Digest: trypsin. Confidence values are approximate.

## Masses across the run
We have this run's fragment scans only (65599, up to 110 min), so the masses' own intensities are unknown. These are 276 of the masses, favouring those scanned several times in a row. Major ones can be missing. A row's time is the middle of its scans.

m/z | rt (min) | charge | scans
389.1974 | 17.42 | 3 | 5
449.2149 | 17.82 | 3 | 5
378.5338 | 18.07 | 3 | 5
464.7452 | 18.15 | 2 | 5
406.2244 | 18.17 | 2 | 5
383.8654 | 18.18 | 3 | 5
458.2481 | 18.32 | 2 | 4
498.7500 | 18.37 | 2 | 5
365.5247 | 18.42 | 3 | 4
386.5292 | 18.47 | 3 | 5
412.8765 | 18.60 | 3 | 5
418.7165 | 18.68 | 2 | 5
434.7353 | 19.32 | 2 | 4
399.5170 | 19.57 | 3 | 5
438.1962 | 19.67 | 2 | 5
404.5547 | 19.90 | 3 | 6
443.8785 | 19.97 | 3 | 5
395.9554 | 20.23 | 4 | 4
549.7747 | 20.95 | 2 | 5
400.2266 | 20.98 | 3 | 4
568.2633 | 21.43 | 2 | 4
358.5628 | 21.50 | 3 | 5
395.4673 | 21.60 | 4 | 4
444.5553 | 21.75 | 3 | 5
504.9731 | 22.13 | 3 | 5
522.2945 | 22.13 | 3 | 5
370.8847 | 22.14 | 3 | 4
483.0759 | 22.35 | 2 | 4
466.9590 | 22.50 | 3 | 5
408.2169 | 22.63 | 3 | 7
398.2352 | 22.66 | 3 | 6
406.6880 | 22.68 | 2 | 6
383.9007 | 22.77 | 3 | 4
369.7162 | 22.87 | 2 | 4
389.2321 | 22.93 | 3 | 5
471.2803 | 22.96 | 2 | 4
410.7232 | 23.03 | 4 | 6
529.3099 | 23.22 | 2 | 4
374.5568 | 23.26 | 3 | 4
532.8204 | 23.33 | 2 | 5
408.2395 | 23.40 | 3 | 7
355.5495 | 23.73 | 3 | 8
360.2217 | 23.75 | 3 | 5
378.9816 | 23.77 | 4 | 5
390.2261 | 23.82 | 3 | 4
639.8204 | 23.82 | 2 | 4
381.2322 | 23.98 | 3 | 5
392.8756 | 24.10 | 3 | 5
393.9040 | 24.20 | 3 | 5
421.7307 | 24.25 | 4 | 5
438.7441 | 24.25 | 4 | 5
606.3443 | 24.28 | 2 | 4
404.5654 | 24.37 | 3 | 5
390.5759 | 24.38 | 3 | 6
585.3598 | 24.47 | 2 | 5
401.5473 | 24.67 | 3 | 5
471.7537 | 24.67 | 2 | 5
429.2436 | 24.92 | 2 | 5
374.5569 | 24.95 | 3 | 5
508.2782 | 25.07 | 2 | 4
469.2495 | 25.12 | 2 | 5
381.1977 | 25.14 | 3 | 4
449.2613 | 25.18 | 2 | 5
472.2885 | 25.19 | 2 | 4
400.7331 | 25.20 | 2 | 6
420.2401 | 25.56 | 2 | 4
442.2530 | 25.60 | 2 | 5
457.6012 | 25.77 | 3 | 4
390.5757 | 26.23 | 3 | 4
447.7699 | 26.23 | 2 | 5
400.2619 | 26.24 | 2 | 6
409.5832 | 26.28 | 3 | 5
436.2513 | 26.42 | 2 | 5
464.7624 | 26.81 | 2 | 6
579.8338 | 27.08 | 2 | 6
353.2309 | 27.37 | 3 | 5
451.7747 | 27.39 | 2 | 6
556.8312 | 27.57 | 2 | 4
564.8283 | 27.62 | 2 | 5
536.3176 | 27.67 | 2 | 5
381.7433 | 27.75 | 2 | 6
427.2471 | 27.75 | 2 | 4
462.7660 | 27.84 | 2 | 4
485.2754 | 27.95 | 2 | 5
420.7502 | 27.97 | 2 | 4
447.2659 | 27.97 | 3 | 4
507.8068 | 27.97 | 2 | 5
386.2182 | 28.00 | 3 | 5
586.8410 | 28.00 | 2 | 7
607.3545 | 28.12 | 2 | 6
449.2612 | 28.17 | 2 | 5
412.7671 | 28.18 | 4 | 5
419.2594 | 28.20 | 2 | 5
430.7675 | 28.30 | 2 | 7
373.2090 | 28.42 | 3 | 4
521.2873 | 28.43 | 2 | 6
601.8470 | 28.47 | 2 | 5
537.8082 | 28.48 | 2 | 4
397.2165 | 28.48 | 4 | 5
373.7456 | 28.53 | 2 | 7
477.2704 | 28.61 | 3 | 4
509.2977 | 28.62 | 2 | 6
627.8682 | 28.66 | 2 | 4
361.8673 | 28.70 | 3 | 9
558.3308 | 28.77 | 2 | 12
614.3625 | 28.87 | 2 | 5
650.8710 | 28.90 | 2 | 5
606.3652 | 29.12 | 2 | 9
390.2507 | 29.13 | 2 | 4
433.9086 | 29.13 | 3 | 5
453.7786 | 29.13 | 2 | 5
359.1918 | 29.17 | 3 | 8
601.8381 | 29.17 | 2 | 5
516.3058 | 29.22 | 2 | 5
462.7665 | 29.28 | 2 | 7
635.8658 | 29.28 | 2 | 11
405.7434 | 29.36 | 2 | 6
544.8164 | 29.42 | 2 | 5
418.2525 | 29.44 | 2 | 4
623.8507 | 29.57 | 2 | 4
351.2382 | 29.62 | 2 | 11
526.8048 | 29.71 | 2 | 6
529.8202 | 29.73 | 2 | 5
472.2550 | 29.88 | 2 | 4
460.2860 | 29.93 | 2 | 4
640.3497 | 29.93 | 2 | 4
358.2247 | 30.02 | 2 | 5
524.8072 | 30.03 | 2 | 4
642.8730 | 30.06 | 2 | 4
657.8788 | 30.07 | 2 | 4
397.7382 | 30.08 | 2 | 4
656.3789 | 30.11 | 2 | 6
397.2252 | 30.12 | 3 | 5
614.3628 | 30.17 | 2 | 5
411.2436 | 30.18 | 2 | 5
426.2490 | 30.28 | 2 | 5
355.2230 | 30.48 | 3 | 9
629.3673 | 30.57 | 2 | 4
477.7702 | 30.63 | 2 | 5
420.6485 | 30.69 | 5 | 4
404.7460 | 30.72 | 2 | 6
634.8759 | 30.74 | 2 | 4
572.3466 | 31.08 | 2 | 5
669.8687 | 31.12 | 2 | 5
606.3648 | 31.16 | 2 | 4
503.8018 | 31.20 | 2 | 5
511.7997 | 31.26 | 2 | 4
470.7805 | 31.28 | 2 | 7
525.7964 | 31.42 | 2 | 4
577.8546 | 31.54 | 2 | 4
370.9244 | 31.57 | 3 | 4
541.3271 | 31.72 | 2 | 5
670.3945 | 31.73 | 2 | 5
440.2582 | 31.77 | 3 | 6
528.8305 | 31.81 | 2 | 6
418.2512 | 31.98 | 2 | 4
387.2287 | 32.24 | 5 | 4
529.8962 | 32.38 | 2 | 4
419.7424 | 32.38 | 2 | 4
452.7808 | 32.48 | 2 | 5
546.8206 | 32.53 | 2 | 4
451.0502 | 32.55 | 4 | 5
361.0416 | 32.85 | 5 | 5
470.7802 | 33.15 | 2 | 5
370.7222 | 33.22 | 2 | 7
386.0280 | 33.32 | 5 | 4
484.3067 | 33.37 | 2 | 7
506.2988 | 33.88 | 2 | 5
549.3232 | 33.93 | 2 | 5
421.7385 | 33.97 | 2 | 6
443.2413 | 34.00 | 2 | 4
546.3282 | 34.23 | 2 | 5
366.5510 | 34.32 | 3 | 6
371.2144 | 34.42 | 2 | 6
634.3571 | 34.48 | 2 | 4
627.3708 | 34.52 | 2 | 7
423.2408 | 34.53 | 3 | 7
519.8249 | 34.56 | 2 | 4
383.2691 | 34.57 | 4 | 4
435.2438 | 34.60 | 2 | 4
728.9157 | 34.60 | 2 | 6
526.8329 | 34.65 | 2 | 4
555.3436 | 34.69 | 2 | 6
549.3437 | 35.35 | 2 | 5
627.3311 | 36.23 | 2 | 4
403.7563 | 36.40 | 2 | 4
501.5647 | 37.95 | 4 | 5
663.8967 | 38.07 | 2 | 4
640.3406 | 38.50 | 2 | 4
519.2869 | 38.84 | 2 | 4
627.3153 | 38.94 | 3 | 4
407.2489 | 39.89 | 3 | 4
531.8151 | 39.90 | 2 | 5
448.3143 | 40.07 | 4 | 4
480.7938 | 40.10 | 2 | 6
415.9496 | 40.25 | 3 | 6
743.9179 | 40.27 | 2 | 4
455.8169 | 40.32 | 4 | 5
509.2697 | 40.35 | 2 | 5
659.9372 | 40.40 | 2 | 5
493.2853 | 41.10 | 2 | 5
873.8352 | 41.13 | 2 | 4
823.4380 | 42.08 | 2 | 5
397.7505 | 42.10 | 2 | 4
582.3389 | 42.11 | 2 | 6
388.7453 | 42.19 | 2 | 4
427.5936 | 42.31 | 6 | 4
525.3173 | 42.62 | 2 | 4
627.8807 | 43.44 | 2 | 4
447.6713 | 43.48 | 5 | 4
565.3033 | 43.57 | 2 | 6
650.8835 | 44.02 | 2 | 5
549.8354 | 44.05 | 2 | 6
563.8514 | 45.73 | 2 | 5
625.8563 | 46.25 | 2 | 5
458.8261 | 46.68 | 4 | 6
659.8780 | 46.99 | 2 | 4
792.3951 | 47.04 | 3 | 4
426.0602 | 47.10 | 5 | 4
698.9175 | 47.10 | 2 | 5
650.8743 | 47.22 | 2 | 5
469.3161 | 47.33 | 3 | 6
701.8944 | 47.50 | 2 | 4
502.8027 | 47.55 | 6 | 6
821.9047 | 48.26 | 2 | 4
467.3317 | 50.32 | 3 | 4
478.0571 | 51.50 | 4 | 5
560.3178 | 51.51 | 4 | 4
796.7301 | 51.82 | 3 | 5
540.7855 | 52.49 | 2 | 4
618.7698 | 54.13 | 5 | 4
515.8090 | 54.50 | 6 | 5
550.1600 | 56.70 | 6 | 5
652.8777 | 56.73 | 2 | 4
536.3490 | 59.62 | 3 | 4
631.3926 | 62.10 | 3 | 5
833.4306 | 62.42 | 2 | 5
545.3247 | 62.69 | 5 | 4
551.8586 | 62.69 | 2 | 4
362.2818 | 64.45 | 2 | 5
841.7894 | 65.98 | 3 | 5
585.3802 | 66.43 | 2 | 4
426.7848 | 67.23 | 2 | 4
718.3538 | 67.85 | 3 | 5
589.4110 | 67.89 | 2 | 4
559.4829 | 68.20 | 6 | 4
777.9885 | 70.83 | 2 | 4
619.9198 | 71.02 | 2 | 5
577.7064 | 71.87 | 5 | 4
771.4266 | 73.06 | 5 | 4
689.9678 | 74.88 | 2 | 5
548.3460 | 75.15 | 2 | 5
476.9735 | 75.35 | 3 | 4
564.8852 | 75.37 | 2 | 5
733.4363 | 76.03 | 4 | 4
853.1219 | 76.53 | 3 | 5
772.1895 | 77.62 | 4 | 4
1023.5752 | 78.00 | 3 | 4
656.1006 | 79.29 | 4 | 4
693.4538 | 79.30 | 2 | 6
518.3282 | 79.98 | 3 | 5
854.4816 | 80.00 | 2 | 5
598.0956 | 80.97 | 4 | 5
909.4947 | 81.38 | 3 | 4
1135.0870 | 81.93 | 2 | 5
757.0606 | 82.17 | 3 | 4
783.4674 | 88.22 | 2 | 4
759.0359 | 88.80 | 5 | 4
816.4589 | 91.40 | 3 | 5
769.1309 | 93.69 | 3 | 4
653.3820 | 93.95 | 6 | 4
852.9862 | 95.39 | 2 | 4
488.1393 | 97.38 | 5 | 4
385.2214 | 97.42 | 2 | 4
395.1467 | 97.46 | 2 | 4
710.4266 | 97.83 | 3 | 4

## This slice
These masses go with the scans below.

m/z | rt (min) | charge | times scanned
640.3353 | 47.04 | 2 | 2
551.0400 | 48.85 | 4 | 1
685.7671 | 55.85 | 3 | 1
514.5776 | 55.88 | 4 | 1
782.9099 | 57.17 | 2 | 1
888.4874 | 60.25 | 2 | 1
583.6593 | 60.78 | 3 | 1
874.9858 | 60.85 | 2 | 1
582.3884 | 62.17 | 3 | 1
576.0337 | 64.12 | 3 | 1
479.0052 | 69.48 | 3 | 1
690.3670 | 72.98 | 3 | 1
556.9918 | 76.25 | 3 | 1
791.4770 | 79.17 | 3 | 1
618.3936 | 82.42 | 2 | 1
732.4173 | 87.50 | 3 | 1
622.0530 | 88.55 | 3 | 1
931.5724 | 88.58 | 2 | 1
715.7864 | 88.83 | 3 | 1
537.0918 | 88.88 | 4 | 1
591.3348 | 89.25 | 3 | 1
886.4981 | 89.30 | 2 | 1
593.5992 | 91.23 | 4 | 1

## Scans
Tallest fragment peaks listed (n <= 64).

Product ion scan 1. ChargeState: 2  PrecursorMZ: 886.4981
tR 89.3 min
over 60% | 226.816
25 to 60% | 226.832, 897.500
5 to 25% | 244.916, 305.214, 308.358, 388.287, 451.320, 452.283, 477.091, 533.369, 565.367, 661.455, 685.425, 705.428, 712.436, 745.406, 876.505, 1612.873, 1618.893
Peak annotations: 451.320 is y1 +K(tmtpro); 685.425 is y3 +FS; 897.500 is y5 +PD; 452.283 is b1 +(tmtpro)-F; 565.367 is b2 +L; 712.436 is b3 +F; 305.214 is tag ion
Putative peptide: (tmtpro)-FLFYPDFSK(tmtpro)
Reliability: 99%

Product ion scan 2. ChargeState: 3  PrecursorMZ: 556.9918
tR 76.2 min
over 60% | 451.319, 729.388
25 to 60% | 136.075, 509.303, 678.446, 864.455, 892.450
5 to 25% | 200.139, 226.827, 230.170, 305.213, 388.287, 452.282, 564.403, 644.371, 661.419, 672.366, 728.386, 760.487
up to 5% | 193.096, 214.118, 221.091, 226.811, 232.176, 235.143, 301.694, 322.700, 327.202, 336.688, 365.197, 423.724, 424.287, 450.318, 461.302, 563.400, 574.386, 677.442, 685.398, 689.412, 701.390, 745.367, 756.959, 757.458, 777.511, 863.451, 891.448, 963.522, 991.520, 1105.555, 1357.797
Peak annotations: 451.319 is y1 +K(tmtpro); 564.403 is y2 +L; 678.446 is y3 +N; 777.511 is y4 +V; 452.282 is b1 +(tmtpro)-F; 509.303 is b2 +G; 672.366 is b3 +Y; 729.388 is b4 +G; 892.450 is b5 +Y; 991.520 is b6 +V; 1105.555 is b7 +N; 661.419 is y3-NH3; 760.487 is y4-NH3; 424.287 is a1; 644.371 is a3; 701.390 is a4; 864.455 is a5; 963.522 is a6; 193.096 is int(GY-CO); 214.118 is int(VN); 221.091 is int(GY); 327.202 is int(VNL); 136.075 is Imm-Y; 305.213 is tag ion
Putative peptide: (tmtpro)-FGYGYVNLK(tmtpro)
Reliability: 99%

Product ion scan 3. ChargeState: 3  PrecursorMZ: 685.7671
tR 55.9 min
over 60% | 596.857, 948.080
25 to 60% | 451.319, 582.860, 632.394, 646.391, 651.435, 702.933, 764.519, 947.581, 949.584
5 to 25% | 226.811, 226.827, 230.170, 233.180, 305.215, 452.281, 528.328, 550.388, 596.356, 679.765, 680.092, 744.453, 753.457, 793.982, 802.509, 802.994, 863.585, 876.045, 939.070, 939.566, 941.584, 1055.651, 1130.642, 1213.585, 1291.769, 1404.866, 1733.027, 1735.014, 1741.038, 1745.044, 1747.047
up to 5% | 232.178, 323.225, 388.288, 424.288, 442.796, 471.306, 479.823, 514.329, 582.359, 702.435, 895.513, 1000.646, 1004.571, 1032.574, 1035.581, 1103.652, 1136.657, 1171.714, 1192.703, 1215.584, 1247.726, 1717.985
Peak annotations: 451.319 is y1 +K(tmtpro); 550.388 is y2 +V; 651.435 is y3 +T; 764.519 is y4 +L; 863.585 is y5 +V; 1000.646 is y6 +H; 1171.714 is y8 +GN; 802.509 is y9^2 +K(tmtpro); 452.281 is b1 +(tmtpro)-F; 442.796 is b2^2 +K(tmtpro); 471.306 is b3^2 +G; 1055.651 is b4 +N; 528.328 is b4^2; 1192.703 is b5 +H; 596.857 is b5^2; 1291.769 is b6 +V; 646.391 is b6^2; 1404.866 is b7 +L; 702.933 is b7^2; 753.457 is b8^2 +T; 802.994 is b9^2 +V; 744.453 is b8-H2O^2; 793.982 is b9-H2O^2; 424.288 is a1; 679.765 is p-H2O^3; 680.092 is p-NH3^3; 305.215 is tag ion
Putative peptide: (tmtpro)-FK(tmtpro)GNHVLTVK(tmtpro)
Reliability: 99%

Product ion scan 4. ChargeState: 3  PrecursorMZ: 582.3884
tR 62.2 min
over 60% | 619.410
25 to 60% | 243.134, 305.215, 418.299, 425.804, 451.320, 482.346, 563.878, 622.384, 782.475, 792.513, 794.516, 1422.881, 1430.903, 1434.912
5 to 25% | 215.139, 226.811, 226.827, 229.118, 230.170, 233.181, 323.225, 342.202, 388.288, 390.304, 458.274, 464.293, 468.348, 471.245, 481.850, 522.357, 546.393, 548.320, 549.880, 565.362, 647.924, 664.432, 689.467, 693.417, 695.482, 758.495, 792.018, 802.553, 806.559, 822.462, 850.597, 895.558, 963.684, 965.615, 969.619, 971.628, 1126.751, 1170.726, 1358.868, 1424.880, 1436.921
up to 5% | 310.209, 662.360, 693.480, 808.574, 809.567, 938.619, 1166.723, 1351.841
Peak annotations: 451.320 is y1 +K(tmtpro); 522.357 is y2 +A; 619.410 is y3 +P; 310.209 is y3^2; 782.475 is y4 +Y; 895.558 is y5 +I; 664.432 is y6^2 +K(tmtpro); 418.299 is b1 +(tmtpro)-I; 850.597 is b2 +K(tmtpro); 425.804 is b2^2; 963.684 is b3 +I; 482.346 is b3^2; 1126.751 is b4 +Y; 563.878 is b4^2; 647.924 is b6^2 +PA; 390.304 is a1; 305.215 is tag ion
Putative peptide: (tmtpro)-IK(tmtpro)IYPAK(tmtpro)
Reliability: 99%

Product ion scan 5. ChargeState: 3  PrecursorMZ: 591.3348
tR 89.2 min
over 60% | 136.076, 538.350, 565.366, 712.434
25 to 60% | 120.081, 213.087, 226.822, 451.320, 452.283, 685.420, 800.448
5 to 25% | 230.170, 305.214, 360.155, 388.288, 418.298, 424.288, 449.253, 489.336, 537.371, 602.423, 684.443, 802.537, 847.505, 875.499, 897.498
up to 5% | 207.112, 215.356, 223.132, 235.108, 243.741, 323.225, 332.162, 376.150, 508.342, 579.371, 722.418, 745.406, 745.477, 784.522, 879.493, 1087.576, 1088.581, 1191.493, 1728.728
Same neutral mass as scan 1, in a different charge state and at about the same time. Shared peaks include that scan's b1, b2, b3, y1, y3 and y5.
Peak annotations: 451.320 is y1 +K(tmtpro); 538.350 is y2 +S; 685.420 is y3 +F; 800.448 is y4 +D; 897.498 is y5 +P; 449.253 is y5^2; 452.283 is b1 +(tmtpro)-F; 565.366 is b2 +L; 712.434 is b3 +F; 875.499 is b4 +Y; 1087.576 is b6 +PD; 879.493 is y5-H2O; 424.288 is a1; 537.371 is a2; 684.443 is a3; 847.505 is a4; 207.112 is int(FS-CO); 213.087 is int(PD); 235.108 is int(FS); 360.155 is int(PDF); 376.150 is int(YPD); 120.081 is Imm-F; 136.076 is Imm-Y; 305.214 is tag ion; 1088.581 is b6+i
Putative peptide: (tmtpro)-FLFYPDFSK(tmtpro)
Reliability: 99%

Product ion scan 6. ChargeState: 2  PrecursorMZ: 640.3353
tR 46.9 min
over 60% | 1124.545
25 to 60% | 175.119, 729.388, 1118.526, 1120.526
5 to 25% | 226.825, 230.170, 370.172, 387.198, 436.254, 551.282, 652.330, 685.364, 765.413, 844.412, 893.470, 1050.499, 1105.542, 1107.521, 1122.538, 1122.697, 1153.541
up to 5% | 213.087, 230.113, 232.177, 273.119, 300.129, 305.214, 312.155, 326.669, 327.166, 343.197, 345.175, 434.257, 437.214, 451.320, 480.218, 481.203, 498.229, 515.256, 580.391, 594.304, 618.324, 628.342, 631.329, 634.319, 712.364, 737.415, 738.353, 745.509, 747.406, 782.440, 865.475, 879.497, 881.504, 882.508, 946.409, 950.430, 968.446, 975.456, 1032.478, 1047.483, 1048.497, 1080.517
Peak annotations: 175.119 is y1 +R; 387.198 is y3 +PD; 515.256 is y4 +Q; 628.342 is y5 +L; 729.388 is y6 +T; 844.412 is y7 +D; 436.254 is b1 +(tmtpro)-M; 551.282 is b2 +D; 652.330 is b3 +T; 765.413 is b4 +L; 893.470 is b5 +Q; 1105.542 is b7 +PD; 273.119 is y2-NH3; 370.172 is y3-NH3; 498.229 is y4-NH3; 712.364 is y6-NH3; 634.319 is b3-H2O; 747.406 is b4-H2O; 737.415 is a4; 865.475 is a5; 631.329 is p-H2O^2; 213.087 is int(PD); 343.197 is int(TLQ); 305.214 is tag ion
Putative peptide: (tmtpro)-MDTLQPDR
Reliability: 99%

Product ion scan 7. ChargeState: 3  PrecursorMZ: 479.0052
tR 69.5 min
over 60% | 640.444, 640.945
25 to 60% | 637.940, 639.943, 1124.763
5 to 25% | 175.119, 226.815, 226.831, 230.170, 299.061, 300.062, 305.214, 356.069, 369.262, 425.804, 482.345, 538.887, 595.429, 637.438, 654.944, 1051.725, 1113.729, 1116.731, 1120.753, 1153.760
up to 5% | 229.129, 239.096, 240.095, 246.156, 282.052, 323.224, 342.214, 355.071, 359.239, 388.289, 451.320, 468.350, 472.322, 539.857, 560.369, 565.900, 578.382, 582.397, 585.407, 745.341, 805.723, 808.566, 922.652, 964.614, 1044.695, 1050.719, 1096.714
Peak annotations: 175.119 is y1 +R; 246.156 is y2 +A; 359.239 is y3 +L; 472.322 is y4 +I; 585.407 is y5 +L; 369.262 is b1^2 +(tmtpro)-K(tmtpro); 425.804 is b2^2 +L; 482.345 is b3^2 +L; 538.887 is b4^2 +I; 595.429 is b5^2 +L; 229.129 is y2-NH3; 342.214 is y3-NH3; 305.214 is tag ion
Putative peptide: (tmtpro)-K(tmtpro)LLILAR
Reliability: 99%

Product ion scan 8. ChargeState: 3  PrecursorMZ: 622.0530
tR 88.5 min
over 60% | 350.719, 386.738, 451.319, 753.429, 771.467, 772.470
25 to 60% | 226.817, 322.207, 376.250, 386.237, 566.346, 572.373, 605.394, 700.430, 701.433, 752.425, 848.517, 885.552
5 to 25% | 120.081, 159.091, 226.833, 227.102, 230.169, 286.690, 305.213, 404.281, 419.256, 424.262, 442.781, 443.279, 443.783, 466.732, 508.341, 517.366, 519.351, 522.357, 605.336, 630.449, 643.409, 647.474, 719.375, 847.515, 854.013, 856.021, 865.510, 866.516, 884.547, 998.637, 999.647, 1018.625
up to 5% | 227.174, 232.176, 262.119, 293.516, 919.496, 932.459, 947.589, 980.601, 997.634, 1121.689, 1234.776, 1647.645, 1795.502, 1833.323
Peak annotations: 451.319 is y1 +K(tmtpro); 566.346 is y2 +D; 752.425 is y3 +W; 865.510 is y4 +I; 376.250 is b1 +(tmtpro)-A; 572.373 is b3 +PV; 643.409 is b4 +A; 700.430 is b5 +G; 771.467 is b6 +A; 884.547 is b7 +L; 997.634 is b8 +L; 159.091 is Imm-W; 305.213 is tag ion; 701.433 is b5+i; 753.429 is y3+i; 772.470 is b6+i; 866.516 is y4+i; 885.552 is b7+i; 998.637 is b8+i; 999.647 is b8+2i
Putative peptide: (tmtpro)-APVAGALLIWDK(tmtpro) selected as M+2
Reliability: 99%

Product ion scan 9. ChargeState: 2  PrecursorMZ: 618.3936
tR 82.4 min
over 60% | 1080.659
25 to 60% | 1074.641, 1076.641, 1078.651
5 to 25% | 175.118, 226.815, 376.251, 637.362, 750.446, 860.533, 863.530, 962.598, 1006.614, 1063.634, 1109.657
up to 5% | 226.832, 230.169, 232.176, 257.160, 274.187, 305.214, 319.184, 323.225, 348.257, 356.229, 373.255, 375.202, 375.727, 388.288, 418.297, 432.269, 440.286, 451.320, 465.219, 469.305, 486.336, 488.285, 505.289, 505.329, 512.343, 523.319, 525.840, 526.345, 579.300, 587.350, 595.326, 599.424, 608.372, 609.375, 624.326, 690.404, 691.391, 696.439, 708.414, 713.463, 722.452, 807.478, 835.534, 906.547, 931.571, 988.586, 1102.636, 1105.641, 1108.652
Peak annotations: 175.118 is y1 +R; 274.187 is y2 +V; 373.255 is y3 +V; 486.336 is y4 +L; 599.424 is y5 +L; 713.463 is y6 +N; 860.533 is y7 +F; 376.251 is b1 +(tmtpro)-A; 523.319 is b2 +F; 637.362 is b3 +N; 750.446 is b4 +L; 863.530 is b5 +L; 962.598 is b6 +V; 257.160 is y2-NH3; 356.229 is y3-NH3; 696.439 is y6-NH3; 348.257 is a1; 722.452 is a4; 835.534 is a5; 375.202 is int(FNL); 440.286 is int(NLLV); 488.285 is int(FNLL); 305.214 is tag ion
Putative peptide: (tmtpro)-AFNLLVVR
Reliability: 99%

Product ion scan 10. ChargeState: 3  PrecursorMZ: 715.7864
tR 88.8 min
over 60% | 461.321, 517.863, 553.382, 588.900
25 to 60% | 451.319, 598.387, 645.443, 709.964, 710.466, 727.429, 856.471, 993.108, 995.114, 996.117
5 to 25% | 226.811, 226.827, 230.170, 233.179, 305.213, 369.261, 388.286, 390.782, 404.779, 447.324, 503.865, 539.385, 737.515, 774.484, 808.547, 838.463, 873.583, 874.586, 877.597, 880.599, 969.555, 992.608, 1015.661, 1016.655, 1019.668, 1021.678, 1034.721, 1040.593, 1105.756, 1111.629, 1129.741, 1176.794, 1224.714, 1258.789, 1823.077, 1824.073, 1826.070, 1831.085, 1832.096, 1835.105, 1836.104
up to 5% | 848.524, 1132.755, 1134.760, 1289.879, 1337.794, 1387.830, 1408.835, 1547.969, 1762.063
Peak annotations: 451.319 is y1 +K(tmtpro); 598.387 is y2 +F; 727.429 is y3 +E; 856.471 is y4 +E; 969.555 is y5 +L; 1040.593 is y6 +A; 1111.629 is y7 +A; 1224.714 is y8 +L; 1337.794 is y9 +L; 1408.835 is y10 +A; 737.515 is b1 +(tmtpro)-K(tmtpro); 369.261 is b1^2; 808.547 is b2 +A; 404.779 is b2^2; 461.321 is b3^2 +L; 1034.721 is b4 +L; 517.863 is b4^2; 1105.756 is b5 +A; 553.382 is b5^2; 1176.794 is b6 +A; 588.900 is b6^2; 1289.879 is b7 +L; 645.443 is b7^2; 709.964 is b8^2 +E; 1547.969 is b9 +E; 774.484 is b9^2; 838.463 is y4-H2O; 305.213 is tag ion; 710.466 is b8^2+i
Putative peptide: (tmtpro)-K(tmtpro)ALLAALEEFK(tmtpro)
Reliability: 99%

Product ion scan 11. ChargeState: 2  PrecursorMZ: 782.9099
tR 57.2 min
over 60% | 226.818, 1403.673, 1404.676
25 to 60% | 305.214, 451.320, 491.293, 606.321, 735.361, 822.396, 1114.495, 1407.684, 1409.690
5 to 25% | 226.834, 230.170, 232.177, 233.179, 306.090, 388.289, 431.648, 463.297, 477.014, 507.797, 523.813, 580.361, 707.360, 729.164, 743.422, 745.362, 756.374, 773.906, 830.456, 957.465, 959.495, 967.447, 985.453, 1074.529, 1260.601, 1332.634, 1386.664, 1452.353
Peak annotations: 451.320 is y1 +K(tmtpro); 580.361 is y2 +E; 743.422 is y3 +Y; 830.456 is y4 +S; 959.495 is y5 +E; 1074.529 is y6 +D; 491.293 is b1 +(tmtpro)-W; 606.321 is b2 +D; 735.361 is b3 +E; 822.396 is b4 +S; 985.453 is b5 +Y; 1114.495 is b6 +E; 967.447 is b5-H2O; 463.297 is a1; 707.360 is a3; 957.465 is a5; 773.906 is p-H2O^2; 305.214 is tag ion
Putative peptide: (tmtpro)-WDESYEK(tmtpro)
Reliability: 99%

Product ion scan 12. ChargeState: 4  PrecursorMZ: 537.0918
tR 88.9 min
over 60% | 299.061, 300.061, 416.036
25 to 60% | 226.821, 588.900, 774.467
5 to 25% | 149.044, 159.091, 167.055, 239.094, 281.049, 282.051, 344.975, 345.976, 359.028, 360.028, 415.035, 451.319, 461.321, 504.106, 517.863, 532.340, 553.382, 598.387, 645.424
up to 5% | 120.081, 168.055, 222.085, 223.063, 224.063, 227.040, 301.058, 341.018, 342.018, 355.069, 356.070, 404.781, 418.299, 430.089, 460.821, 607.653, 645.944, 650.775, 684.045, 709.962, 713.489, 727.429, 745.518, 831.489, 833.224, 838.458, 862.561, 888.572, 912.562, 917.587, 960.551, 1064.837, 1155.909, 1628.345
Same neutral mass as scan 10, at another charge and at about the same time. The peaks in common include scan 10's b3^2, b4^2, b5^2, b6^2, b8^2, y1, y2 and y3.
Peak annotations: 451.319 is y1 +K(tmtpro); 598.387 is y2 +F; 727.429 is y3 +E; 404.781 is b2^2 +(tmtpro)-K(tmtpro)A; 461.321 is b3^2 +L; 517.863 is b4^2 +L; 553.382 is b5^2 +A; 588.900 is b6^2 +A; 709.962 is b8^2 +LE; 838.458 is y4-H2O; 120.081 is Imm-F
Putative peptide: (tmtpro)-K(tmtpro)ALLAALEEFK(tmtpro)
Reliability: 99%

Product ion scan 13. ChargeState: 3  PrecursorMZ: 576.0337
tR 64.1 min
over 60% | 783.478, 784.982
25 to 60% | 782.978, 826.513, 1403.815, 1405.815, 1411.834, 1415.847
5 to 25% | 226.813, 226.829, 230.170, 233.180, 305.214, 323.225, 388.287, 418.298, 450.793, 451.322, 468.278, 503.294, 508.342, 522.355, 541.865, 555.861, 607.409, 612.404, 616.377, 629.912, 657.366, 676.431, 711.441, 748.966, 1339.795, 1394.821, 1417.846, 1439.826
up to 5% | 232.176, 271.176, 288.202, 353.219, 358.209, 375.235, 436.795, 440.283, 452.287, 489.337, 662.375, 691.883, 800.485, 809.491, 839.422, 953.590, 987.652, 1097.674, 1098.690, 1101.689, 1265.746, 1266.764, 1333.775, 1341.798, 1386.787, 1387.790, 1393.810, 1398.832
Peak annotations: 288.202 is y2 +IR; 375.235 is y3 +S; 503.294 is y4 +Q; 616.377 is y5 +I; 826.513 is y7 +PL; 629.912 is y8^2 +K(tmtpro); 468.278 is b1 +(tmtpro)-Y; 450.793 is b2^2 +K(tmtpro); 555.861 is b4^2 +PL; 612.404 is b5^2 +I; 676.431 is b6^2 +Q; 271.176 is y2-NH3; 358.209 is y3-NH3; 809.491 is y7-NH3; 440.283 is a1; 305.214 is tag ion
Putative peptide: (tmtpro)-YK(tmtpro)PLIQSIR
Reliability: 99%

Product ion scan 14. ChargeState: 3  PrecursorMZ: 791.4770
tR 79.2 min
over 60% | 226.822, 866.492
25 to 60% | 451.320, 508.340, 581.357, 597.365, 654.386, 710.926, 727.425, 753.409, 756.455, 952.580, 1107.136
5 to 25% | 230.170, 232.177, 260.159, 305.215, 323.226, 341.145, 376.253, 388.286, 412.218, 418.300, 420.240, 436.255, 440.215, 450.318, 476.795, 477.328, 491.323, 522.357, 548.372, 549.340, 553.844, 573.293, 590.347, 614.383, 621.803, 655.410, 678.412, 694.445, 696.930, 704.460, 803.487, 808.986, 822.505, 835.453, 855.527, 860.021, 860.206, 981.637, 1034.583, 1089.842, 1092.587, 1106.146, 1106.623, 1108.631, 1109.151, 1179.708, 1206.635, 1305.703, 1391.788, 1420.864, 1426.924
Peak annotations: 451.320 is y1 +K(tmtpro); 508.340 is y2 +G; 655.410 is y3 +F; 756.455 is y4 +T; 855.527 is y5 +V; 952.580 is y6 +P; 476.795 is y6^2; 1179.708 is y8 +NL; 1391.788 is y10 +PD; 436.255 is b1 +(tmtpro)-M; 549.340 is b2 +L; 981.637 is b3 +K(tmtpro); 491.323 is b3^2; 597.365 is b5^2 +PD; 654.386 is b6^2 +N; 710.926 is b7^2 +L; 808.986 is b9^2 +PV; 581.357 is y8-H2O^2; 440.215 is int(PDNL); 305.215 is tag ion
Putative peptide: (tmtpro)-MLK(tmtpro)PDNLPVTFGK(tmtpro)
Reliability: 99%

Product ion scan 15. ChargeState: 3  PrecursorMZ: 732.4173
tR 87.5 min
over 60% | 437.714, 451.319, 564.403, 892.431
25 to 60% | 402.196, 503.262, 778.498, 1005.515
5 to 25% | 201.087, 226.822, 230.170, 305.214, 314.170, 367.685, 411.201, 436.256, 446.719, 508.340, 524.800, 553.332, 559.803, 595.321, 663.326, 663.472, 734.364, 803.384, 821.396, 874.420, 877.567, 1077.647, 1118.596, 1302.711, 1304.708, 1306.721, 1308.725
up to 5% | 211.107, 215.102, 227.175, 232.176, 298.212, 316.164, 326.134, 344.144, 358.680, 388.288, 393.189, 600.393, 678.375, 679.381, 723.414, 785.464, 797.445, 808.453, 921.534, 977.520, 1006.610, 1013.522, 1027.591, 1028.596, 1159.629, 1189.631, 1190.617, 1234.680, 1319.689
Peak annotations: 451.319 is y1 +K(tmtpro); 564.403 is y2 +L; 663.472 is y3 +V; 778.498 is y4 +D; 877.567 is y5 +V; 1006.610 is y6 +E; 1077.647 is y7 +A; 663.326 is b4; 734.364 is b5 +A; 821.396 is b6 +S; 892.431 is b7 +A; 1005.515 is b8 +I; 1118.596 is b9 +L; 1189.631 is b10 +A; 803.384 is b6-H2O; 874.420 is b7-H2O; 977.520 is a8; 201.087 is int(AE); 215.102 is int(VD); 227.175 is int(IL); 298.212 is int(AIL); 314.170 is int(LAE); 326.134 is int(EVD-H2O); 344.144 is int(EVD); 305.214 is tag ion
Putative peptide: (tmtpro)-EGGDASAILAEVDVLK(tmtpro)
Reliability: 99%

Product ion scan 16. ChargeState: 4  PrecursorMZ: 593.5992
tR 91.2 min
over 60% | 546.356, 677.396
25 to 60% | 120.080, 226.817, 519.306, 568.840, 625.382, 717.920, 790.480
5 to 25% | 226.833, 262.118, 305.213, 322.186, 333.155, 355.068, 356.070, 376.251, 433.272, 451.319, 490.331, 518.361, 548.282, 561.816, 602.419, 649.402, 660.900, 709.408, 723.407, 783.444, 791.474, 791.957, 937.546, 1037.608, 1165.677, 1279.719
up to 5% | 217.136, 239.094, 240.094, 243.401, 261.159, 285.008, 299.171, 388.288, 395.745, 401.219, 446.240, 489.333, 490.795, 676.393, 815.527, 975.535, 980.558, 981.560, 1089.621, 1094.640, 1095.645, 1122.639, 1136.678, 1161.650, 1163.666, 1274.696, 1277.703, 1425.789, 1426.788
Peak annotations: 322.186 is y2 +FR; 548.282 is y4 +PE; 490.795 is y5^2 +K(tmtpro); 1037.608 is y6 +G; 519.306 is y6^2; 1136.678 is y7 +V; 568.840 is y7^2; 625.382 is y8^2 +L; 660.900 is y9^2 +A; 717.920 is y10^2 +N; 376.251 is b1 +(tmtpro)-A; 433.272 is b2 +G; 546.356 is b3 +L; 677.396 is b4 +M; 790.480 is b5 +L; 937.546 is b6 +F; 709.408 is y10-NH3^2; 518.361 is a3; 649.402 is a4; 261.159 is int(LF); 262.118 is int(FN); 299.171 is int(NAL); 333.155 is int(FNA); 446.240 is int(LFNA); 490.331 is int(GK(tmtpro)); 120.080 is Imm-F; 305.213 is tag ion
Putative peptide: (tmtpro)-AGLMLFNALVGK(tmtpro)PEFR
Reliability: 99%

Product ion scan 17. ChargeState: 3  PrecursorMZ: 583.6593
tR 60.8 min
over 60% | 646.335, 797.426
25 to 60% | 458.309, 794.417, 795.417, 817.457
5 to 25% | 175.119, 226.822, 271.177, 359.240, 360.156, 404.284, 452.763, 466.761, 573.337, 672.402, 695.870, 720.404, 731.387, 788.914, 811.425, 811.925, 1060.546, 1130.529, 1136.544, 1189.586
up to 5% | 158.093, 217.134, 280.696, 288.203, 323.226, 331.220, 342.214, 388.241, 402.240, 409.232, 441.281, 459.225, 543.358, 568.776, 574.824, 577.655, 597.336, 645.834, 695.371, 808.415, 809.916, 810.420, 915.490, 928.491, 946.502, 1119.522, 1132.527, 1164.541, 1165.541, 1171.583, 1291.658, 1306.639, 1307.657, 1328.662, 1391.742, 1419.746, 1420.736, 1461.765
Peak annotations: 175.119 is y1 +R; 288.203 is y2 +L; 359.240 is y3 +A; 458.309 is y4 +V; 573.337 is y5 +D; 720.404 is y6 +F; 817.457 is y7 +P; 409.232 is y7^2; 946.502 is y8 +E; 1060.546 is y9 +N; 1189.586 is y10 +E; 404.284 is b1 +(tmtpro)-V; 280.696 is b2^2 +R; 402.240 is b4^2 +EN; 466.761 is b5^2 +E; 1291.658 is b8 +PFD; 646.335 is b8^2; 695.870 is b9^2 +V; 1461.765 is b10 +A; 731.387 is b10^2; 158.093 is y1-NH3; 271.177 is y2-NH3; 342.214 is y3-NH3; 441.281 is y4-NH3; 928.491 is y8-H2O; 1171.583 is y10-H2O; 1328.662 is y11-NH3; 543.358 is b2-NH3; 672.402 is b3-NH3; 915.490 is b5-NH3; 577.655 is p-H2O^3; 360.156 is int(PFD); 459.225 is int(PFDV)
Putative peptide: (tmtpro)-VRENEPFDVALR
Reliability: 99%

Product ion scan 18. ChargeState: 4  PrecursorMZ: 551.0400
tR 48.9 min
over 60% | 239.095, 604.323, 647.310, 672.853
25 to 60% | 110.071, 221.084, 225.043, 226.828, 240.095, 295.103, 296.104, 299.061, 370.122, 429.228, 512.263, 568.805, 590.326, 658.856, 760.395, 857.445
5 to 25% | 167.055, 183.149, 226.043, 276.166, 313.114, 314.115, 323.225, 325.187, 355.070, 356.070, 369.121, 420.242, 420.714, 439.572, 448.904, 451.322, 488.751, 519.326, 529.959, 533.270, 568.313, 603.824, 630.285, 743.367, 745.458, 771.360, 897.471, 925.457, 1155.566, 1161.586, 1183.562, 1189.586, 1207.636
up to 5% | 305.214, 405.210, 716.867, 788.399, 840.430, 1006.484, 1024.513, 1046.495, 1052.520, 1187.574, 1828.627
Peak annotations: 276.166 is y2 +TR; 405.210 is y3 +E; 533.270 is y4 +Q; 647.310 is y5 +N; 760.395 is y6 +L; 857.445 is y7 +P; 429.228 is y7^2; 420.242 is b1 +(tmtpro)-D; 512.263 is b6^2; 568.805 is b7^2 +I; 1207.636 is b8 +A; 604.323 is b8^2; 672.853 is b9^2 +H; 448.904 is b9^3; 630.285 is y5-NH3; 743.367 is y6-NH3; 420.714 is y7-NH3^2; 488.751 is y8-H2O^2; 716.867 is y12-NH3^2; 1006.484 is b6-NH3; 325.187 is int(PLN); 110.071 is Imm-H; 305.214 is tag ion
Putative peptide: (tmtpro)-DGQFRDIAHPLNQETR
Reliability: 99%

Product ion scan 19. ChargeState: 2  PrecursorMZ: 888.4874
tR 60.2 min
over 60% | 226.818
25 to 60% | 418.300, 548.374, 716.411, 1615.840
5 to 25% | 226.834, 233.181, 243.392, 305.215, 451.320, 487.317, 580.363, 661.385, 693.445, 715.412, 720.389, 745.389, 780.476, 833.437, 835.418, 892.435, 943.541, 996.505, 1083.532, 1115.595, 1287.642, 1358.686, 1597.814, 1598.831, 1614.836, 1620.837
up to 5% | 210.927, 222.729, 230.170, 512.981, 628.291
Peak annotations: 451.320 is y1 +K(tmtpro); 580.363 is y2 +E; 693.445 is y3 +I; 780.476 is y4 +S; 943.541 is y5 +Y; 1115.595 is y7 +GD; 1287.642 is y9 +GD; 1358.686 is y10 +A; 418.300 is b1 +(tmtpro)-I; 661.385 is b4 +AGD; 833.437 is b6 +GD; 996.505 is b7 +Y; 1083.532 is b8 +S; 305.215 is tag ion
Putative peptide: (tmtpro)-IAGDGDYSIEK(tmtpro)
Reliability: 99%

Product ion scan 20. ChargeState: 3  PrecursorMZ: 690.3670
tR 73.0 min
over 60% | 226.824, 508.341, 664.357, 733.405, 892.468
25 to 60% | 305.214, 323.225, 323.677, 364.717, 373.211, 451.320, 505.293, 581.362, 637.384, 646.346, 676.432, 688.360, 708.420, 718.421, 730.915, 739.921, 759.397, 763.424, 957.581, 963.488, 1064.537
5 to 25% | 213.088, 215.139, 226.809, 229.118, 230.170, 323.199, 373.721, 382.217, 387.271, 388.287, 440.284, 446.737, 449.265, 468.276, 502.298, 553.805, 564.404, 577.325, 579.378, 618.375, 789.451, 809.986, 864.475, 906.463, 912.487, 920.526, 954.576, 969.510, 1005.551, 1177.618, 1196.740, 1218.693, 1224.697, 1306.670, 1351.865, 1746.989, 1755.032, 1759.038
Peak annotations: 387.271 is y3 +VLR; 502.298 is y4 +D; 688.360 is y6 +GE; 759.397 is y7 +A; 906.463 is y8 +F; 963.488 is y9 +G; 1064.537 is y10 +T; 1177.618 is y11 +I; 1306.670 is y12 +E; 449.265 is b2 +(tmtpro)-SG; 577.325 is b3 +Q; 664.357 is b4 +S; 763.424 is b5 +V; 892.468 is b6 +E; 1005.551 is b7 +I; 646.346 is b4-H2O; 864.475 is a6; 305.214 is tag ion
Putative peptide: (tmtpro)-SGQSVEITGFAGEDVLR
Reliability: 99%

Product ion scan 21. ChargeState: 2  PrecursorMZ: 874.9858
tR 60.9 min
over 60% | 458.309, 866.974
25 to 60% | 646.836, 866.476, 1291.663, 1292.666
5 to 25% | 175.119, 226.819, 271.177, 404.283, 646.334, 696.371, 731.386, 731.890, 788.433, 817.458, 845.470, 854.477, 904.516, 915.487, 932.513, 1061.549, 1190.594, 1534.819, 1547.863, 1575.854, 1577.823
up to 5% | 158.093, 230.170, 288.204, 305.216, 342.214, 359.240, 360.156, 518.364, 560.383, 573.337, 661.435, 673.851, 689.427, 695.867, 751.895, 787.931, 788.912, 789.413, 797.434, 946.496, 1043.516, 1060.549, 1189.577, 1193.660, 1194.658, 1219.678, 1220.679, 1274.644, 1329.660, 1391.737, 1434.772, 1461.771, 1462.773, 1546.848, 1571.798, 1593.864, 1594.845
The same neutral mass as scan 17, at another charge and at about the same time. The peaks in common include that scan's y2, y3, y4, y5, y7, y8, y9 and y10.
Peak annotations: 175.119 is y1 +R; 288.204 is y2 +L; 359.240 is y3 +A; 458.309 is y4 +V; 573.337 is y5 +D; 817.458 is y7 +PF; 946.496 is y8 +E; 1060.549 is y9 +N; 1189.577 is y10 +E; 404.283 is b1 +(tmtpro)-V; 560.383 is b2 +R; 689.427 is b3 +E; 932.513 is b5 +NE; 1291.663 is b8 +PFD; 646.334 is b8^2; 695.867 is b9^2 +V; 1461.771 is b10 +A; 731.386 is b10^2; 787.931 is b11^2 +L; 158.093 is y1-NH3; 271.177 is y2-NH3; 342.214 is y3-NH3; 1043.516 is y9-NH3; 915.487 is b5-NH3; 1274.644 is b8-NH3; 661.435 is a3; 904.516 is a5; 866.476 is p-NH3^2; 360.156 is int(PFD); 305.216 is tag ion; 646.836 is b8^2+i; 1462.773 is b10+i
Putative peptide: (tmtpro)-VRENEPFDVALR
Reliability: 99%

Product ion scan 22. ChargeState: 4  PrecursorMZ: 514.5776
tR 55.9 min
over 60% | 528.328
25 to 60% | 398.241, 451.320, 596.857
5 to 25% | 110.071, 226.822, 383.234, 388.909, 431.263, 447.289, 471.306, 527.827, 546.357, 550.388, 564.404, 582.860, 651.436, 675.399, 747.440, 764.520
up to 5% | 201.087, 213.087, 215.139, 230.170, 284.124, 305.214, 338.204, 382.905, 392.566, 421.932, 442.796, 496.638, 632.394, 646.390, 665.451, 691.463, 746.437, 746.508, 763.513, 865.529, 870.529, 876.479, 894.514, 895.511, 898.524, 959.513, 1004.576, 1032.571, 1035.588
The same neutral mass as scan 3, at another charge and at about the same time. The peaks in common include scan 3's b3^2, b4^2, b5^2, b6^2, y1, y2, y3 and y4.
Peak annotations: 451.320 is y1 +K(tmtpro); 550.388 is y2 +V; 651.436 is y3 +T; 764.520 is y4 +L; 442.796 is b2^2 +(tmtpro)-FK(tmtpro); 471.306 is b3^2 +G; 528.328 is b4^2 +N; 596.857 is b5^2 +H; 398.241 is b5^3; 646.390 is b6^2 +V; 431.263 is b6^3; 746.508 is y4-H2O; 215.139 is int(LT); 110.071 is Imm-H; 305.214 is tag ion
Putative peptide: (tmtpro)-FK(tmtpro)GNHVLTVK(tmtpro)
Reliability: 99%

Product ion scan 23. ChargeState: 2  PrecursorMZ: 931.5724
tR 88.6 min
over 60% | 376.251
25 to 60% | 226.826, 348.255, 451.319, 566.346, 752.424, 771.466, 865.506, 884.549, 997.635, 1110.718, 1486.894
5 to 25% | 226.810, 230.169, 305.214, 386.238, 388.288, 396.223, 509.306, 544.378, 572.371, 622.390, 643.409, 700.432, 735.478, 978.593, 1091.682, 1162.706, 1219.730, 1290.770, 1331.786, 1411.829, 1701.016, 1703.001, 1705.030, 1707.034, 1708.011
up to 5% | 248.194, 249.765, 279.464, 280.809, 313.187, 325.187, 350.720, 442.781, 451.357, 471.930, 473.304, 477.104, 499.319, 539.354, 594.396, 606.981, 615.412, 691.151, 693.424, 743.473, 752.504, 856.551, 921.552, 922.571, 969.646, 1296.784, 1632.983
Peak annotations: 451.319 is y1 +K(tmtpro); 566.346 is y2 +D; 752.424 is y3 +W; 865.506 is y4 +I; 978.593 is y5 +L; 1091.682 is y6 +L; 1162.706 is y7 +A; 1219.730 is y8 +G; 1290.770 is y9 +A; 1486.894 is y11 +PV; 376.251 is b1 +(tmtpro)-A; 473.304 is b2 +P; 572.371 is b3 +V; 643.409 is b4 +A; 700.432 is b5 +G; 771.466 is b6 +A; 884.549 is b7 +L; 997.635 is b8 +L; 1110.718 is b9 +I; 1411.829 is b11 +WD; 348.255 is a1; 544.378 is a3; 615.412 is a4; 743.473 is a6; 856.551 is a7; 969.646 is a8; 922.571 is p-H2O^2; 313.187 is int(AGAL); 325.187 is int(PVAG); 396.223 is int(PVAGA); 509.306 is int(PVAGAL); 305.214 is tag ion
Putative peptide: (tmtpro)-APVAGALLIWDK(tmtpro)
Reliability: 99%

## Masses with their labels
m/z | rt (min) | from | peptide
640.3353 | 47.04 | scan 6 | (tmtpro)-MDTLQPDR
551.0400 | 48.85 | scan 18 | (tmtpro)-DGQFRDIAHPLNQETR
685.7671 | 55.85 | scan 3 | (tmtpro)-FK(tmtpro)GNHVLTVK(tmtpro)
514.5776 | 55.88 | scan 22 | (tmtpro)-FK(tmtpro)GNHVLTVK(tmtpro)
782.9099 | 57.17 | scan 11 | (tmtpro)-WDESYEK(tmtpro)
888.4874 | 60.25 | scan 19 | (tmtpro)-IAGDGDYSIEK(tmtpro)
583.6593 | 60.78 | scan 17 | (tmtpro)-VRENEPFDVALR
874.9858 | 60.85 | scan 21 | (tmtpro)-VRENEPFDVALR
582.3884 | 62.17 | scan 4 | (tmtpro)-IK(tmtpro)IYPAK(tmtpro)
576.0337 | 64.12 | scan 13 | (tmtpro)-YK(tmtpro)PLIQSIR
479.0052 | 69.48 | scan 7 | (tmtpro)-K(tmtpro)LLILAR
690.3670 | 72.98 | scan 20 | (tmtpro)-SGQSVEITGFAGEDVLR
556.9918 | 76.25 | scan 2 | (tmtpro)-FGYGYVNLK(tmtpro)
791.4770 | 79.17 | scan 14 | (tmtpro)-MLK(tmtpro)PDNLPVTFGK(tmtpro)
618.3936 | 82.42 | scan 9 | (tmtpro)-AFNLLVVR
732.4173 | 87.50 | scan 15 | (tmtpro)-EGGDASAILAEVDVLK(tmtpro)
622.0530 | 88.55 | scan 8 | (tmtpro)-APVAGALLIWDK(tmtpro) selected as M+2
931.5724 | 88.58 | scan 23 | (tmtpro)-APVAGALLIWDK(tmtpro)
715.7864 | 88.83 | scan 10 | (tmtpro)-K(tmtpro)ALLAALEEFK(tmtpro)
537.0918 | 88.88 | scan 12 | (tmtpro)-K(tmtpro)ALLAALEEFK(tmtpro)
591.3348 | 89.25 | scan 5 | (tmtpro)-FLFYPDFSK(tmtpro)
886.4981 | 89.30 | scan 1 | (tmtpro)-FLFYPDFSK(tmtpro)
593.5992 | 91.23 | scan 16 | (tmtpro)-AGLMLFNALVGK(tmtpro)PEFR